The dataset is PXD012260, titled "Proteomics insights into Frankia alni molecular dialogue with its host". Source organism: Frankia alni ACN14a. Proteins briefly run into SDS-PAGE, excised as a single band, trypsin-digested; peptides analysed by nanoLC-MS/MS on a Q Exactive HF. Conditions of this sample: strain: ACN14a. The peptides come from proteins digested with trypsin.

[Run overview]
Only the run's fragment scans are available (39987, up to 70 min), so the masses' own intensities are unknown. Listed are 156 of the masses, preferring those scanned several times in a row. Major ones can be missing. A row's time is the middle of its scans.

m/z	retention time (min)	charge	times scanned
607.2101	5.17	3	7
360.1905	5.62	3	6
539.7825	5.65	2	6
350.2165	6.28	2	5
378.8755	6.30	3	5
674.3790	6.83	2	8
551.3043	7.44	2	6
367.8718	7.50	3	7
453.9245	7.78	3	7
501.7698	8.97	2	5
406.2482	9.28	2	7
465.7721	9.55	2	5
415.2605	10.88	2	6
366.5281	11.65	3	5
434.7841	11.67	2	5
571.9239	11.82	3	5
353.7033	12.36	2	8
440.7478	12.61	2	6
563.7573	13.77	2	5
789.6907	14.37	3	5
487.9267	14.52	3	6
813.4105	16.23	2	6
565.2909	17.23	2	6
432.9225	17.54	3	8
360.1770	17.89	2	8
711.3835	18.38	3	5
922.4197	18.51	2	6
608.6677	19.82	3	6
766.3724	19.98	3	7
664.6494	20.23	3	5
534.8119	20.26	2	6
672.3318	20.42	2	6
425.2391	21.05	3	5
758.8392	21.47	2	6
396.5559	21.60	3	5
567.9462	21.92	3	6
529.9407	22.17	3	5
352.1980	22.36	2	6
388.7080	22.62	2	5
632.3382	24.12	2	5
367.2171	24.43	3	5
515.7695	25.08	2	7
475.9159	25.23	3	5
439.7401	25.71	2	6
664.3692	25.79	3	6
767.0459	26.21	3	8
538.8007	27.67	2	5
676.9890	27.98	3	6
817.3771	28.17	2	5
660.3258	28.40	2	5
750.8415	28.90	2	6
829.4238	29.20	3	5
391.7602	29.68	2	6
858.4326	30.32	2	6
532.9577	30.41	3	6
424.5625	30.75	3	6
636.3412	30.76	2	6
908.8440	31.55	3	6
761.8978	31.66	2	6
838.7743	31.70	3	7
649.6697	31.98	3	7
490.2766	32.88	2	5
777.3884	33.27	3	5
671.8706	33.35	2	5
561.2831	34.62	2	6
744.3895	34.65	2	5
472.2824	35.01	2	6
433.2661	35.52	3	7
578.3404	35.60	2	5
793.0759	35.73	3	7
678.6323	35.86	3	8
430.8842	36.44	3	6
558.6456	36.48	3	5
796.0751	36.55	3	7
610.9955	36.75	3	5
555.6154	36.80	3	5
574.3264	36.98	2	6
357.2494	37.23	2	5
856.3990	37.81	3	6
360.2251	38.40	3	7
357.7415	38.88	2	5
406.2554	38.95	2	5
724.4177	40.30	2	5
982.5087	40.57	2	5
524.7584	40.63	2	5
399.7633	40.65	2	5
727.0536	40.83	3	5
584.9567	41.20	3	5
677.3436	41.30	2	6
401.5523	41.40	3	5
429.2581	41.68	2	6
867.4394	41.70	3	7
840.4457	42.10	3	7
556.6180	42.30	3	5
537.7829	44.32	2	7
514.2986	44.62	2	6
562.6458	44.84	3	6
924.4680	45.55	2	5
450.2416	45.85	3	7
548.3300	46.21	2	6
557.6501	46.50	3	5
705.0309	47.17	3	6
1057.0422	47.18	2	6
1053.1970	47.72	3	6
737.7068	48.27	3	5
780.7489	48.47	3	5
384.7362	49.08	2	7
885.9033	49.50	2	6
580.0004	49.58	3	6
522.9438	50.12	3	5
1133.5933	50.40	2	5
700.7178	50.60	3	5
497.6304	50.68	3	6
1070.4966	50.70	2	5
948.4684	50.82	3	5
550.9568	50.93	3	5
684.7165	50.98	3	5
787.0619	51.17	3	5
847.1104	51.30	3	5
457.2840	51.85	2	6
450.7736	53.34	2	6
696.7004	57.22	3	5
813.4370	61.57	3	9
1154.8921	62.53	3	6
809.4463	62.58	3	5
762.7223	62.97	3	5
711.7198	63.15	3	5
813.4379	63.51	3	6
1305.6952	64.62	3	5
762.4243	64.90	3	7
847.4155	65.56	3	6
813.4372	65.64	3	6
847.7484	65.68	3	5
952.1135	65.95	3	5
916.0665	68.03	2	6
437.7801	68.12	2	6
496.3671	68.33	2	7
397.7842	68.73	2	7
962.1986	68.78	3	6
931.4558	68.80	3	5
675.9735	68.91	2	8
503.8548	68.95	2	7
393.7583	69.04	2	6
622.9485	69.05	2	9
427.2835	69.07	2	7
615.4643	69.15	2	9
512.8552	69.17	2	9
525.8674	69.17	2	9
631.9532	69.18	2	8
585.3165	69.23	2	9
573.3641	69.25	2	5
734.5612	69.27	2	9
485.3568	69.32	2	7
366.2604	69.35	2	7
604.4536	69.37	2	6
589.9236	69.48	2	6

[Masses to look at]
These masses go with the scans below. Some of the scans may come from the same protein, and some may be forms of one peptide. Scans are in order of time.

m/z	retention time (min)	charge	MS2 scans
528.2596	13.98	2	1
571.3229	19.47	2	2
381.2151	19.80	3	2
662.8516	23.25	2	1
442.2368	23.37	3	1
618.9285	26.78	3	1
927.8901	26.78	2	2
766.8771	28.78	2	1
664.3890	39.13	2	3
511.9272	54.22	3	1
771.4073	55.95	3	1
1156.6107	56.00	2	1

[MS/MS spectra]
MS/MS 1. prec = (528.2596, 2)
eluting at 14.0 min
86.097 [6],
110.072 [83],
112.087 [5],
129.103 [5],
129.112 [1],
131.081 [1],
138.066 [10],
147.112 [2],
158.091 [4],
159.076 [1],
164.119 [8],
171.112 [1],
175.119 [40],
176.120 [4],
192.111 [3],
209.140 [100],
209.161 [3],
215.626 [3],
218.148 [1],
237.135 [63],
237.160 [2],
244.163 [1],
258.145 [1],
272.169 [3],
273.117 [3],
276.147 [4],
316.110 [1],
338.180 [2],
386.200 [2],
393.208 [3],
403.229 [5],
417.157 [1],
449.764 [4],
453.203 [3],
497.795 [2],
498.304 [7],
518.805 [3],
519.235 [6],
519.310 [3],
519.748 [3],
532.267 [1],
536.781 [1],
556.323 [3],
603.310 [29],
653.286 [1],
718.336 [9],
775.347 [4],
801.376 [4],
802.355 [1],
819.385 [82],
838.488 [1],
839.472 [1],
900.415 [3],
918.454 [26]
Best candidate: HVTDAELDR [confident, 99%]
From: Probable oxidoreductase (FRAAL3850, Q0RJ22)
Interpreted peaks: 86.097 (imm(L/I)) | 110.072 (imm(H)) | 112.087 (imm(R-NH3)) | 158.091 (y1-NH3) | 175.119 (y1) | 176.120 (y1 iso1) | 209.140 (a2) | 237.135 (b2) | 273.117 (y2-NH3) | 338.180 (b3) | 386.200 (y3-NH3) | 403.229 (y3) | 453.203 (b4) | 519.748 (precursor-NH3 2+) | 532.267 (y4) | 603.310 (y5) | 653.286 (b6) | 718.336 (y6) | 801.376 (y7-H2O) | 802.355 (y7-NH3) | 819.385 (y7) | 918.454 (y8)

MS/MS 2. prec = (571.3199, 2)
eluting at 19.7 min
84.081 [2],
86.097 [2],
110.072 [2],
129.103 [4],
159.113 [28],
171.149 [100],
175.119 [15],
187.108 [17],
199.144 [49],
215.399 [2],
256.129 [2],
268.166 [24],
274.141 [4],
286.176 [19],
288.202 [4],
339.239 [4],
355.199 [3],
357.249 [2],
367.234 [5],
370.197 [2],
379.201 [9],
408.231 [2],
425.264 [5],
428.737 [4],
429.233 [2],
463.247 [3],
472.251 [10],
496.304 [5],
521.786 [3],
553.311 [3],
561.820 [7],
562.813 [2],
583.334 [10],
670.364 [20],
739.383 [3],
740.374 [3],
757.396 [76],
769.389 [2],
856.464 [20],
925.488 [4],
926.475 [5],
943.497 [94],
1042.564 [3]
Best candidate: VVSVSSSAHLR [confident, 99%]
From: Probable oxidoreductase (FRAAL3850, Q0RJ22)
Interpreted peaks: 86.097 (imm(L/I)) | 110.072 (imm(H)) | 159.113 (internal-VS-CO) | 171.149 (a2) | 175.119 (y1) | 187.108 (internal-VS) | 199.144 (b2) | 256.129 (internal-SVS-H2O) | 268.166 (b3-H2O) | 274.141 (internal-SVS) | 286.176 (b3) | 288.202 (y2) | 367.234 (b4-H2O) | 370.197 (y7-H2O 2+) | 379.201 (y7 2+) | 425.264 (y3) | 428.737 (y8 2+) | 463.247 (y9-H2O 2+) | 472.251 (y9 2+) | 496.304 (y4) | 521.786 (y10 2+) | 562.813 (precursor-NH3 2+) | 583.334 (y5) | 670.364 (y6) | 739.383 (y7-H2O) | 740.374 (y7-NH3) | 757.396 (y7) | 856.464 (y8) | 925.488 (y9-H2O) | 926.475 (y9-NH3) | 943.497 (y9) | 1042.564 (y10)

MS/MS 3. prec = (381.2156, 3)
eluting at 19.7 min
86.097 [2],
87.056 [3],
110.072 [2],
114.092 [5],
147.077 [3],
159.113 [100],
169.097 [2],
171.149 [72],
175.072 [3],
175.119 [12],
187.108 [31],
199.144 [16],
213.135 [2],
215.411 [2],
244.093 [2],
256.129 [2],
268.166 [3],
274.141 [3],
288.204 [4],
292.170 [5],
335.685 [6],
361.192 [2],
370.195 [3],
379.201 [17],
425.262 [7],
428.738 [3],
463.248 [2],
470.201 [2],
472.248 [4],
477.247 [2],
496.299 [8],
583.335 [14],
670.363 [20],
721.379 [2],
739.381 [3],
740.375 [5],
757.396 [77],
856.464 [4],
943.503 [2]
Same neutral mass as scan 2, in a different charge state and at about the same time. Shared peaks include scan 2's y5, y6, y7, y7 2+, y8, y8 2+, y9 and y9 2+.
Best candidate: VVSVSSSAHLR [confident, 99%]
From: Probable oxidoreductase (FRAAL3850, Q0RJ22)
Interpreted peaks: 86.097 (imm(L/I)) | 110.072 (imm(H)) | 147.077 (internal-SS-CO) | 159.113 (internal-VS-CO) | 169.097 (internal-VS-H2O) | 171.149 (a2) | 175.072 (internal-SS) | 175.119 (y1) | 187.108 (internal-VS) | 199.144 (b2) | 213.135 (y3 2+) | 256.129 (internal-SVS-H2O) | 268.166 (b3-H2O) | 274.141 (internal-SVS) | 288.204 (y2) | 292.170 (y5 2+) | 335.685 (y6 2+) | 370.195 (y7-H2O 2+) | 379.201 (y7 2+) | 425.262 (y3) | 428.738 (y8 2+) | 463.248 (y9-H2O 2+) | 472.248 (y9 2+) | 496.299 (y4) | 583.335 (y5) | 670.363 (y6) | 739.381 (y7-H2O) | 740.375 (y7-NH3) | 757.396 (y7) | 856.464 (y8) | 943.503 (y9)

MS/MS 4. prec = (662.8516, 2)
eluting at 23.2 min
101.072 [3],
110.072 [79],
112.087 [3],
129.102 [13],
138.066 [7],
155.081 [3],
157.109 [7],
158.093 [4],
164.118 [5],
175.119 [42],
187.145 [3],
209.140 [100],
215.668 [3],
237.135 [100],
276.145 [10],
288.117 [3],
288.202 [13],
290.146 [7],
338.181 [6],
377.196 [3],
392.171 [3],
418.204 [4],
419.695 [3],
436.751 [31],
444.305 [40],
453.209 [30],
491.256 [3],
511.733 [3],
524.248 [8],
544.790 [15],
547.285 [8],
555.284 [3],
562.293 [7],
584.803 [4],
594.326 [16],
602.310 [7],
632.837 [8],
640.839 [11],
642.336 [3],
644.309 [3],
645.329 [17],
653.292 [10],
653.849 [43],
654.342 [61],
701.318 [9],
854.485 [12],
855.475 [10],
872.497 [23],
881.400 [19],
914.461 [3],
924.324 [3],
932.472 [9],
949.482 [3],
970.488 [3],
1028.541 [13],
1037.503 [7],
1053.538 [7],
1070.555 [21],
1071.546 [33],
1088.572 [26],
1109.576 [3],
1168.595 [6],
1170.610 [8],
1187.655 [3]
Relative to scan 1, this peptide measures about 269.18 Da heavier. Recurring here: that scan's b2, b3, b4, b6 and y1. Shifted by that mass: scan 1's y5 to 872.497 (y7 here), y7 to 1088.572 (y9 here).
Best candidate: HVTDAELDRLR [confident, 99%]
From: Probable oxidoreductase (FRAAL3850, Q0RJ22)
Interpreted peaks: 110.072 (imm(H)) | 112.087 (imm(R-NH3)) | 157.109 (y1-H2O) | 158.093 (y1-NH3) | 175.119 (y1) | 209.140 (a2) | 237.135 (b2) | 288.117 (internal-TDA) | 288.202 (y2) | 338.181 (b3) | 436.751 (y7 2+) | 444.305 (y3) | 453.209 (b4) | 524.248 (b5) | 544.790 (y9 2+) | 594.326 (y10 2+) | 653.292 (b6) | 653.849 (precursor-H2O 2+) | 654.342 (precursor-NH3 2+) | 854.485 (y7-H2O) | 855.475 (y7-NH3) | 872.497 (y7) | 881.400 (b8) | 970.488 (y8-NH3) | 1037.503 (b9) | 1070.555 (y9-H2O) | 1071.546 (y9-NH3) | 1088.572 (y9) | 1170.610 (y10-NH3)

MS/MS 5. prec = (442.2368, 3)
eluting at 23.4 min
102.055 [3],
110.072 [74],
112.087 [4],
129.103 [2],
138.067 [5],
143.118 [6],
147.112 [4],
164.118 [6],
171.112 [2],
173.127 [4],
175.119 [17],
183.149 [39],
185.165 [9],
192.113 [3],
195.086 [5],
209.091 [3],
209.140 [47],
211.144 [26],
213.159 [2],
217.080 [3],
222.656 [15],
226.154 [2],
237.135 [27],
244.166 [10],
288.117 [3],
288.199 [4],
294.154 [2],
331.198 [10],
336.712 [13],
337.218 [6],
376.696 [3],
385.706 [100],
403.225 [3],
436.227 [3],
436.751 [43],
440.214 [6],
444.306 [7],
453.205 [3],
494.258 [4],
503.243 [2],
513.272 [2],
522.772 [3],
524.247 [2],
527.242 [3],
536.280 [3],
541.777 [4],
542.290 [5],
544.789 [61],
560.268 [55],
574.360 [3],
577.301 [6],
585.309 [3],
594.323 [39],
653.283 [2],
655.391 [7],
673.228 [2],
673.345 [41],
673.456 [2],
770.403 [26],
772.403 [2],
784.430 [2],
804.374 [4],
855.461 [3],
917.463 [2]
Same neutral mass as scan 4, at another charge and at about the same time. Shared peaks include scan 4's b4, b5, b6, y1, y3, y7 2+, y9 2+ and y10 2+.
Best candidate: HVTDAELDRLR [confident, 99%]
From: Probable oxidoreductase (FRAAL3850, Q0RJ22)
Interpreted peaks: 102.055 (imm(E)) | 110.072 (imm(H)) | 112.087 (imm(R-NH3)) | 175.119 (y1) | 209.140 (a2) | 217.080 (internal-TD) | 222.656 (y3 2+) | 237.135 (b2) | 288.117 (internal-TDA) | 336.712 (y5 2+) | 436.751 (y7 2+) | 444.306 (y3) | 453.205 (b4) | 524.247 (b5) | 536.280 (y9-NH3 2+) | 544.789 (y9 2+) | 594.323 (y10 2+) | 653.283 (b6) | 655.391 (y5-NH3) | 784.430 (y6-NH3) | 855.461 (y7-NH3)
Likely also present: IPLGGDSPK [z=2] - 147.112 (y1) | 211.144 (b2) | 244.166 (y2) | 331.198 (y3) | 503.243 (y5) | 560.268 (y6) | 770.403 (y8)

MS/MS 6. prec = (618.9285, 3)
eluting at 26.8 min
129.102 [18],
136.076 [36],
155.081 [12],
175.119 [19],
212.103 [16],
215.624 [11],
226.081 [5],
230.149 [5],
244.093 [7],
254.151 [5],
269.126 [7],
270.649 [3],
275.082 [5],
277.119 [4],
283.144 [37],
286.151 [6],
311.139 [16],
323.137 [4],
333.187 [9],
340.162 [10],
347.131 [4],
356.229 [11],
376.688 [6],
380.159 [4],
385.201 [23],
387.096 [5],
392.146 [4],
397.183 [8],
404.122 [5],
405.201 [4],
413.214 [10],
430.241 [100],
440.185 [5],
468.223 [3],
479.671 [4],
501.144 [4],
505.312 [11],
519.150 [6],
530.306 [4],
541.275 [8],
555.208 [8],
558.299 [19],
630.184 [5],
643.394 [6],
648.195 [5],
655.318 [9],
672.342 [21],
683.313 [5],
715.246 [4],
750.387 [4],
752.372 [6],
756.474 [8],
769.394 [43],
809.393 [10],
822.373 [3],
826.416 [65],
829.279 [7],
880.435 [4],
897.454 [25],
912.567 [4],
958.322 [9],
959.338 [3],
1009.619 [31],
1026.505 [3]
Best candidate: YFEDC(cam)NEAGPNQPGTR [confident, 99%]
From: Probable oxidoreductase (FRAAL3850, Q0RJ22)
Interpreted peaks: 136.076 (imm(Y)) | 155.081 (internal-GP) | 175.119 (y1) | 212.103 (internal-PN) | 215.624 (y4 2+) | 226.081 (internal-NE-H2O) | 244.093 (internal-NE) | 269.126 (internal-GPN) | 270.649 (y5-H2O 2+) | 275.082 (internal-C(cam)N) | 277.119 (internal-FE) | 283.144 (a2) | 311.139 (b2) | 333.187 (y3) | 340.162 (internal-PNQ) | 376.688 (y7-NH3 2+) | 385.201 (y7 2+) | 392.146 (internal-FED) | 397.183 (internal-GPNQ) | 404.122 (internal-C(cam)NE) | 405.201 (y8-NH3 2+) | 413.214 (y4-NH3) | 430.241 (y4) | 440.185 (b3) | 519.150 (internal-EDC(cam)N) | 541.275 (y5-NH3) | 555.208 (b4) | 558.299 (y5) | 655.318 (y6-NH3) | 672.342 (y6) | 715.246 (b5) | 752.372 (y7-NH3) | 769.394 (y7) | 809.393 (y8-NH3) | 826.416 (y8) | 829.279 (b6) | 880.435 (y9-NH3) | 897.454 (y9) | 958.322 (b7) | 1026.505 (y10)
Likely also present: TKPGVIIVNAAR [z=2] - 230.149 (b2) | 530.306 (y5) | 756.474 (y7) | 912.567 (y9) | 1009.619 (y10)

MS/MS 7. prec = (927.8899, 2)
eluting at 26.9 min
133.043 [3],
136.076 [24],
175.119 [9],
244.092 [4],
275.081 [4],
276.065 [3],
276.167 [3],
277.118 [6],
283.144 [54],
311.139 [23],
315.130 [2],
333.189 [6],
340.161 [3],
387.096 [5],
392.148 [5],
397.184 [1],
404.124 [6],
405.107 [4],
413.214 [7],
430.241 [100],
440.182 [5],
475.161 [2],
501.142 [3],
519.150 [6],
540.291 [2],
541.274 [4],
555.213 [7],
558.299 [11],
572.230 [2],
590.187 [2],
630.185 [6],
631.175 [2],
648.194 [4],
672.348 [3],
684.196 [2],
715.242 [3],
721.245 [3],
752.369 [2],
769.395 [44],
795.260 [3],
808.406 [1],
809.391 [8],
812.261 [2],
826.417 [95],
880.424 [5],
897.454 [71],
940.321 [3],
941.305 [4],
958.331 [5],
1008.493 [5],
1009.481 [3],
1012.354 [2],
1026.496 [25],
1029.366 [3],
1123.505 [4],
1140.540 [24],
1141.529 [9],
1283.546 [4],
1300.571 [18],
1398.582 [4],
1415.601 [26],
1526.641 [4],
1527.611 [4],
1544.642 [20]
The same neutral mass as scan 6, at another charge and at about the same time. The peaks in common include that scan's y3, y4, y5, y6, y7, y8, y9 and y10.
Best candidate: YFEDC(cam)NEAGPNQPGTR [confident, 99%]
From: Probable oxidoreductase (FRAAL3850, Q0RJ22)
Interpreted peaks: 133.043 (imm(C(cam))) | 136.076 (imm(Y)) | 175.119 (y1) | 244.092 (internal-NE) | 275.081 (internal-C(cam)N) | 276.065 (internal-DC(cam)) | 276.167 (y2) | 277.118 (internal-FE) | 283.144 (a2) | 311.139 (b2) | 315.130 (internal-NEA) | 333.189 (y3) | 340.161 (internal-PNQ) | 387.096 (internal-EDC(cam)-H2O) | 392.148 (internal-FED) | 397.184 (internal-GPNQ) | 404.124 (internal-C(cam)NE) | 405.107 (internal-EDC(cam)) | 413.214 (y4-NH3) | 430.241 (y4) | 440.182 (b3) | 475.161 (internal-C(cam)NEA) | 519.150 (internal-EDC(cam)N) | 540.291 (y5-H2O) | 541.274 (y5-NH3) | 555.213 (b4) | 558.299 (y5) | 672.348 (y6) | 715.242 (b5) | 752.369 (y7-NH3) | 769.395 (y7) | 808.406 (y8-H2O) | 809.391 (y8-NH3) | 812.261 (b6-NH3) | 826.417 (y8) | 880.424 (y9-NH3) | 897.454 (y9) | 940.321 (b7-H2O) | 941.305 (b7-NH3) | 958.331 (b7) | 1008.493 (y10-H2O) | 1026.496 (y10) | 1029.366 (b8) | 1123.505 (y11-NH3) | 1140.540 (y11) | 1283.546 (y12-NH3) | 1300.571 (y12) | 1398.582 (y13-NH3) | 1415.601 (y13) | 1526.641 (y14-H2O) | 1527.611 (y14-NH3) | 1544.642 (y14)

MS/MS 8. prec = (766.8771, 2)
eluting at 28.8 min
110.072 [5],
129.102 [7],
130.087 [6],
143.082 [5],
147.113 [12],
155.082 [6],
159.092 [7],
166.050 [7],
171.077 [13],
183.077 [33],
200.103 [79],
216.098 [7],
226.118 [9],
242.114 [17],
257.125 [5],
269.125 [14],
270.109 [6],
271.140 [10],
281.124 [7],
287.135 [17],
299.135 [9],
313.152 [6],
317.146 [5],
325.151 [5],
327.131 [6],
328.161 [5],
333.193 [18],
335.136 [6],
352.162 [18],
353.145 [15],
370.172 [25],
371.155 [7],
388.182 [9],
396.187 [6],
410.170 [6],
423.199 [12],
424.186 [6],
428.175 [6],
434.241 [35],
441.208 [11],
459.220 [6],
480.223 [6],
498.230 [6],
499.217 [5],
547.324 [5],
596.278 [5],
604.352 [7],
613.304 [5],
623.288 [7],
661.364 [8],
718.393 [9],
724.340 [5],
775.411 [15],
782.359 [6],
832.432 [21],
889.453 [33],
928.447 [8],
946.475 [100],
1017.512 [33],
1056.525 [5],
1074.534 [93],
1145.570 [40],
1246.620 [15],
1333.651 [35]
Best candidate: AQSTAGAGGGGGGGITWK [confident, 99%]
From: Probable oxidoreductase (FRAAL3850, Q0RJ22)
Interpreted peaks: 129.102 (y1-H2O) | 130.087 (y1-NH3) | 147.113 (y1) | 159.092 (imm(W)) | 183.077 (b2-NH3) | 200.103 (b2) | 216.098 (internal-QS) | 257.125 (internal-AGAG) | 269.125 (b3-H2O) | 270.109 (b3-NH3) | 287.135 (b3) | 299.135 (internal-QST-H2O) | 317.146 (internal-QST) | 333.193 (y2) | 370.172 (b4-H2O) | 371.155 (b4-NH3) | 388.182 (b4) | 434.241 (y3) | 441.208 (b5-H2O) | 459.220 (b5) | 498.230 (b6-H2O) | 499.217 (b6-NH3) | 547.324 (y4) | 604.352 (y5) | 661.364 (y6) | 718.393 (y7) | 775.411 (y8) | 832.432 (y9) | 889.453 (y10) | 946.475 (y11) | 1017.512 (y12) | 1056.525 (y13-H2O) | 1074.534 (y13) | 1145.570 (y14) | 1246.620 (y15) | 1333.651 (y16)

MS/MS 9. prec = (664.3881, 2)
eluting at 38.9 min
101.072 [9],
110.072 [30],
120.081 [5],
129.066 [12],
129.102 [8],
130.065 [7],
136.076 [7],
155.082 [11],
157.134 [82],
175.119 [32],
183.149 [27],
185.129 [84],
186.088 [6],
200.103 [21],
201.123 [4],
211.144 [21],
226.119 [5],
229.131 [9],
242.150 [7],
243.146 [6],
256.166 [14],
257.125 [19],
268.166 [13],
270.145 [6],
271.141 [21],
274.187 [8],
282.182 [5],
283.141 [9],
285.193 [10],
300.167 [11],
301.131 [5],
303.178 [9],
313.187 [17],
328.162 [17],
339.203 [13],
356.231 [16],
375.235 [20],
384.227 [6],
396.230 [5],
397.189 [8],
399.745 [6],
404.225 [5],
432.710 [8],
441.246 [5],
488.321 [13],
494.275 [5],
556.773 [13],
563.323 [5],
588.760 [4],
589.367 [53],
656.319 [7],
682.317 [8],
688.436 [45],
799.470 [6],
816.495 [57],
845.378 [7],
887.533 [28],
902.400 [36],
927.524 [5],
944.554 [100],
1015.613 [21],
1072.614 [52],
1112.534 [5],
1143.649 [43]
Best candidate: ALAGAGAQVTITVR [confident, 99%]
From: Probable oxidoreductase (FRAAL3850, Q0RJ22)
Interpreted peaks: 101.072 (imm(Q)) | 129.066 (internal-AG) | 157.134 (a2) | 175.119 (y1) | 185.129 (b2) | 186.088 (internal-GAG) | 200.103 (internal-AQ) | 201.123 (internal-VT) | 242.150 (internal-LAG) | 256.166 (b3) | 257.125 (internal-GAQ) | 274.187 (y2) | 285.193 (a4) | 313.187 (b4) | 328.162 (internal-AGAQ) | 356.231 (a5) | 375.235 (y3) | 384.227 (b5) | 399.745 (y7-H2O 2+) | 441.246 (b6) | 488.321 (y4) | 494.275 (b7-H2O) | 563.323 (y12-H2O 2+) | 589.367 (y5) | 688.436 (y6) | 799.470 (y7-NH3) | 816.495 (y7) | 887.533 (y8) | 927.524 (y9-NH3) | 944.554 (y9) | 1072.614 (y11) | 1143.649 (y12)

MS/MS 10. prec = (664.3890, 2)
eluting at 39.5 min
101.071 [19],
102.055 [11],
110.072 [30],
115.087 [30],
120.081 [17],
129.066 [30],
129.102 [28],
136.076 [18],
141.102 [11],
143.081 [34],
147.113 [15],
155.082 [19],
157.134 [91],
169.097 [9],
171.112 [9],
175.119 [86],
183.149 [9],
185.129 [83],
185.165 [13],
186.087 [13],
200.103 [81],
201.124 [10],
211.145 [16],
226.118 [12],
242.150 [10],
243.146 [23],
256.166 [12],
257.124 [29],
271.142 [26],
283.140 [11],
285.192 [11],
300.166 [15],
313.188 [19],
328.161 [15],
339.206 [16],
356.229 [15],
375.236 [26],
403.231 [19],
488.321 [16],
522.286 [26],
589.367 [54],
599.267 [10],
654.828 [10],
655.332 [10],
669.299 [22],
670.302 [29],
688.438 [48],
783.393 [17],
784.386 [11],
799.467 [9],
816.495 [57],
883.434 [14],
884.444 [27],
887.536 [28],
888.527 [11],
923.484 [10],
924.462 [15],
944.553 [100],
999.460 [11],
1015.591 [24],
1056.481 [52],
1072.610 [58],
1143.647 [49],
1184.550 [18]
The same precursor as scan 9. The peaks in common include that scan's y4, y5, y6, y7, y8, y9, y11 and y12.
Best candidate: ALAGAGAQVTITVR [confident, 99%]
From: Probable oxidoreductase (FRAAL3850, Q0RJ22)
Interpreted peaks: 101.071 (imm(Q)) | 129.066 (internal-AG) | 157.134 (a2) | 175.119 (y1) | 185.129 (b2) | 186.087 (internal-GAG) | 200.103 (internal-AQ) | 201.124 (internal-VT) | 242.150 (internal-LAG) | 256.166 (b3) | 257.124 (internal-GAQ) | 285.192 (a4) | 313.188 (b4) | 328.161 (internal-AGAQ) | 375.236 (y3) | 488.321 (y4) | 589.367 (y5) | 688.438 (y6) | 799.467 (y7-NH3) | 816.495 (y7) | 887.536 (y8) | 944.553 (y9) | 1015.591 (y10) | 1072.610 (y11) | 1143.647 (y12)

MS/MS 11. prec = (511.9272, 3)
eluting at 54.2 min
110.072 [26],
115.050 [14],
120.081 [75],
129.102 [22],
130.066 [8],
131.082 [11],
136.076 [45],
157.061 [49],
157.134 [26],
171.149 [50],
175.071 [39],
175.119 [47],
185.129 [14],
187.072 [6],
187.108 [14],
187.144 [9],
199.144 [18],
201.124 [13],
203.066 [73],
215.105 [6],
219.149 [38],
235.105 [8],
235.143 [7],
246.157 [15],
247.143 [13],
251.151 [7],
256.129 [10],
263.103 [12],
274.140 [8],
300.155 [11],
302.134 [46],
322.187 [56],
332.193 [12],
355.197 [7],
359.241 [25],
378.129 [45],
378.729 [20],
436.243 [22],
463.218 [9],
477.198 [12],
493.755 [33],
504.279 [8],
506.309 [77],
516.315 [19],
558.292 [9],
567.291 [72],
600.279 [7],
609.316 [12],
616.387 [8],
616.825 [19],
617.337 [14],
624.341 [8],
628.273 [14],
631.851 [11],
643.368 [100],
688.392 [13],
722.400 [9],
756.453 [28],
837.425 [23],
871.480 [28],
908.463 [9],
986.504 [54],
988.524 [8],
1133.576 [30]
Best candidate: SDVVFDDIHFLAR [confident, 99%]
From: Probable oxidoreductase (FRAAL3850, Q0RJ22)
Interpreted peaks: 110.072 (imm(H)) | 120.081 (imm(F)) | 157.134 (internal-LA-CO) | 171.149 (internal-VV-CO) | 175.071 (a2) | 175.119 (y1) | 185.129 (internal-LA) | 187.108 (internal-DV-CO) | 199.144 (internal-VV) | 203.066 (b2) | 215.105 (internal-DV) | 219.149 (internal-VF-CO) | 246.157 (y2) | 247.143 (internal-VF) | 251.151 (internal-IH) | 263.103 (internal-FD) | 274.140 (a3) | 302.134 (b3) | 322.187 (y5 2+) | 359.241 (y3) | 378.129 (internal-FDD) | 378.729 (y6 2+) | 436.243 (y7 2+) | 477.198 (internal-VFDD) | 493.755 (y8 2+) | 506.309 (y4) | 567.291 (y9 2+) | 616.825 (y10 2+) | 643.368 (y5) | 756.453 (y6) | 871.480 (y7) | 986.504 (y8) | 1133.576 (y9)

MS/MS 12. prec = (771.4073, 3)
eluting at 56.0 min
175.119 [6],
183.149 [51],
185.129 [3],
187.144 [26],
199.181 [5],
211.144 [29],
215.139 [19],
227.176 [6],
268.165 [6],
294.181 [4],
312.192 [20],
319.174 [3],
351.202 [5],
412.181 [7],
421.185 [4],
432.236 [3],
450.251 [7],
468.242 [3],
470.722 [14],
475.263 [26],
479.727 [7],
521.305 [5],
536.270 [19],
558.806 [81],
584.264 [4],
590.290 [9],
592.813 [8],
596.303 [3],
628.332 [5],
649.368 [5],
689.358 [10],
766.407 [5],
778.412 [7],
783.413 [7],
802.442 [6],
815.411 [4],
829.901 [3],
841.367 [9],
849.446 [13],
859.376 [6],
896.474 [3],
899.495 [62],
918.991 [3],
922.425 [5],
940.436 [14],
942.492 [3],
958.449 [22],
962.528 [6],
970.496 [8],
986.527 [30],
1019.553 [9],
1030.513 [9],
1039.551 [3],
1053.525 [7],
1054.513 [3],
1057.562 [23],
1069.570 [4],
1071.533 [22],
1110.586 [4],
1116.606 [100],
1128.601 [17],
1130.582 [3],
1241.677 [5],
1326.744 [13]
Best candidate: TPEQGASTSVLLAASPLVDGVSGR [confident, 98%]
From: Probable oxidoreductase (FRAAL3850, Q0RJ22)
Interpreted peaks: 175.119 (y1) | 319.174 (y3) | 412.181 (internal-PEQG) | 450.251 (y9 2+) | 475.263 (y5) | 584.264 (b6) | 590.290 (y6) | 689.358 (y7) | 802.442 (y8) | 841.367 (b9-H2O) | 859.376 (b9) | 899.495 (y9) | 940.436 (b10-H2O) | 958.449 (b10) | 986.527 (y10) | 1039.551 (y11-H2O) | 1053.525 (b11-H2O) | 1054.513 (b11-NH3) | 1057.562 (y11) | 1071.533 (b11) | 1110.586 (y12-H2O) | 1128.601 (y12) | 1241.677 (y13)

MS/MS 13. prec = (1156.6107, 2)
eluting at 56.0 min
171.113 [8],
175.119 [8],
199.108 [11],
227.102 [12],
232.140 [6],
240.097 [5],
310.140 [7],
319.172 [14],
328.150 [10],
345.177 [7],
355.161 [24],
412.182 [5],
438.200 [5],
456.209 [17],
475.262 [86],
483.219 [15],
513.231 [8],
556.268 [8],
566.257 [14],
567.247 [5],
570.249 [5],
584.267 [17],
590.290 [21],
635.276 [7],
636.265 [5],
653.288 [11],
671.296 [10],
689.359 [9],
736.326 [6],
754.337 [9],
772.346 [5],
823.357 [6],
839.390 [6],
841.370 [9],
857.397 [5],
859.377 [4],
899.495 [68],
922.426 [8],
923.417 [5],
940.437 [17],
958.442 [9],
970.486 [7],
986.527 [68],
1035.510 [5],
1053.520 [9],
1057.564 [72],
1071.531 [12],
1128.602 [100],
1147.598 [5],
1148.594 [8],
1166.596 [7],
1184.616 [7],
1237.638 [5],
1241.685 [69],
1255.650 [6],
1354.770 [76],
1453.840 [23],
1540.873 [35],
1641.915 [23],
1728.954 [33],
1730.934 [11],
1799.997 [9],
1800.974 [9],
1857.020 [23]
Same neutral mass as scan 12, in a different charge state and at about the same time. The peaks in common include that scan's y5, y6, y7, y9, y10, y11, y12 and y13.
Best candidate: TPEQGASTSVLLAASPLVDGVSGR [confident, 99%]
From: Probable oxidoreductase (FRAAL3850, Q0RJ22)
Interpreted peaks: 171.113 (a2) | 175.119 (y1) | 199.108 (b2) | 227.102 (internal-PE) | 232.140 (y2) | 310.140 (b3-H2O) | 319.172 (y3) | 328.150 (b3) | 355.161 (internal-PEQ) | 412.182 (internal-PEQG) | 438.200 (b4-H2O) | 456.209 (b4) | 475.262 (y5) | 483.219 (internal-PEQGA) | 513.231 (b5) | 566.257 (b6-H2O) | 567.247 (b6-NH3) | 570.249 (internal-PEQGAS) | 584.267 (b6) | 590.290 (y6) | 653.288 (b7-H2O) | 671.296 (b7) | 689.359 (y7) | 754.337 (b8-H2O) | 772.346 (b8) | 841.370 (b9-H2O) | 859.377 (b9) | 899.495 (y9) | 940.437 (b10-H2O) | 958.442 (b10) | 986.527 (y10) | 1053.520 (b11-H2O) | 1057.564 (y11) | 1071.531 (b11) | 1128.602 (y12) | 1147.598 (precursor-H2O 2+) | 1166.596 (b12-H2O) | 1184.616 (b12) | 1237.638 (b13-H2O) | 1241.685 (y13) | 1255.650 (b13) | 1354.770 (y14) | 1453.840 (y15) | 1540.873 (y16) | 1641.915 (y17) | 1728.954 (y18) | 1799.997 (y19) | 1857.020 (y20)

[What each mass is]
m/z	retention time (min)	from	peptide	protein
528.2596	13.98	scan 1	HVTDAELDR	Probable oxidoreductase (Q0RJ22)
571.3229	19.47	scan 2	VVSVSSSAHLR	Probable oxidoreductase (Q0RJ22)
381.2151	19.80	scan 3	VVSVSSSAHLR	Probable oxidoreductase (Q0RJ22)
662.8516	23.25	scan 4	HVTDAELDRLR	Probable oxidoreductase (Q0RJ22)
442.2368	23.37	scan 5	HVTDAELDRLR	Probable oxidoreductase (Q0RJ22)
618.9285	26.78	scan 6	YFEDC(cam)NEAGPNQPGTR	Probable oxidoreductase (Q0RJ22)
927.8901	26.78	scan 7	YFEDC(cam)NEAGPNQPGTR	Probable oxidoreductase (Q0RJ22)
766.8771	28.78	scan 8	AQSTAGAGGGGGGGITWK	Probable oxidoreductase (Q0RJ22)
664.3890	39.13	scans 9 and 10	ALAGAGAQVTITVR	Probable oxidoreductase (Q0RJ22)
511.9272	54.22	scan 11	SDVVFDDIHFLAR	Probable oxidoreductase (Q0RJ22)
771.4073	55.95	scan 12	TPEQGASTSVLLAASPLVDGVSGR	Probable oxidoreductase (Q0RJ22)
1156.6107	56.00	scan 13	TPEQGASTSVLLAASPLVDGVSGR	Probable oxidoreductase (Q0RJ22)

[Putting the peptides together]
- Scans 1, 2, 3, 4, 5, 6, 7, 8, 9, 10, 11, 12 and 13: 8 peptides of Probable oxidoreductase (FRAAL3850, Q0RJ22). These scans cover residues 45-58, 154-177 and 225-293 of its 319 residues.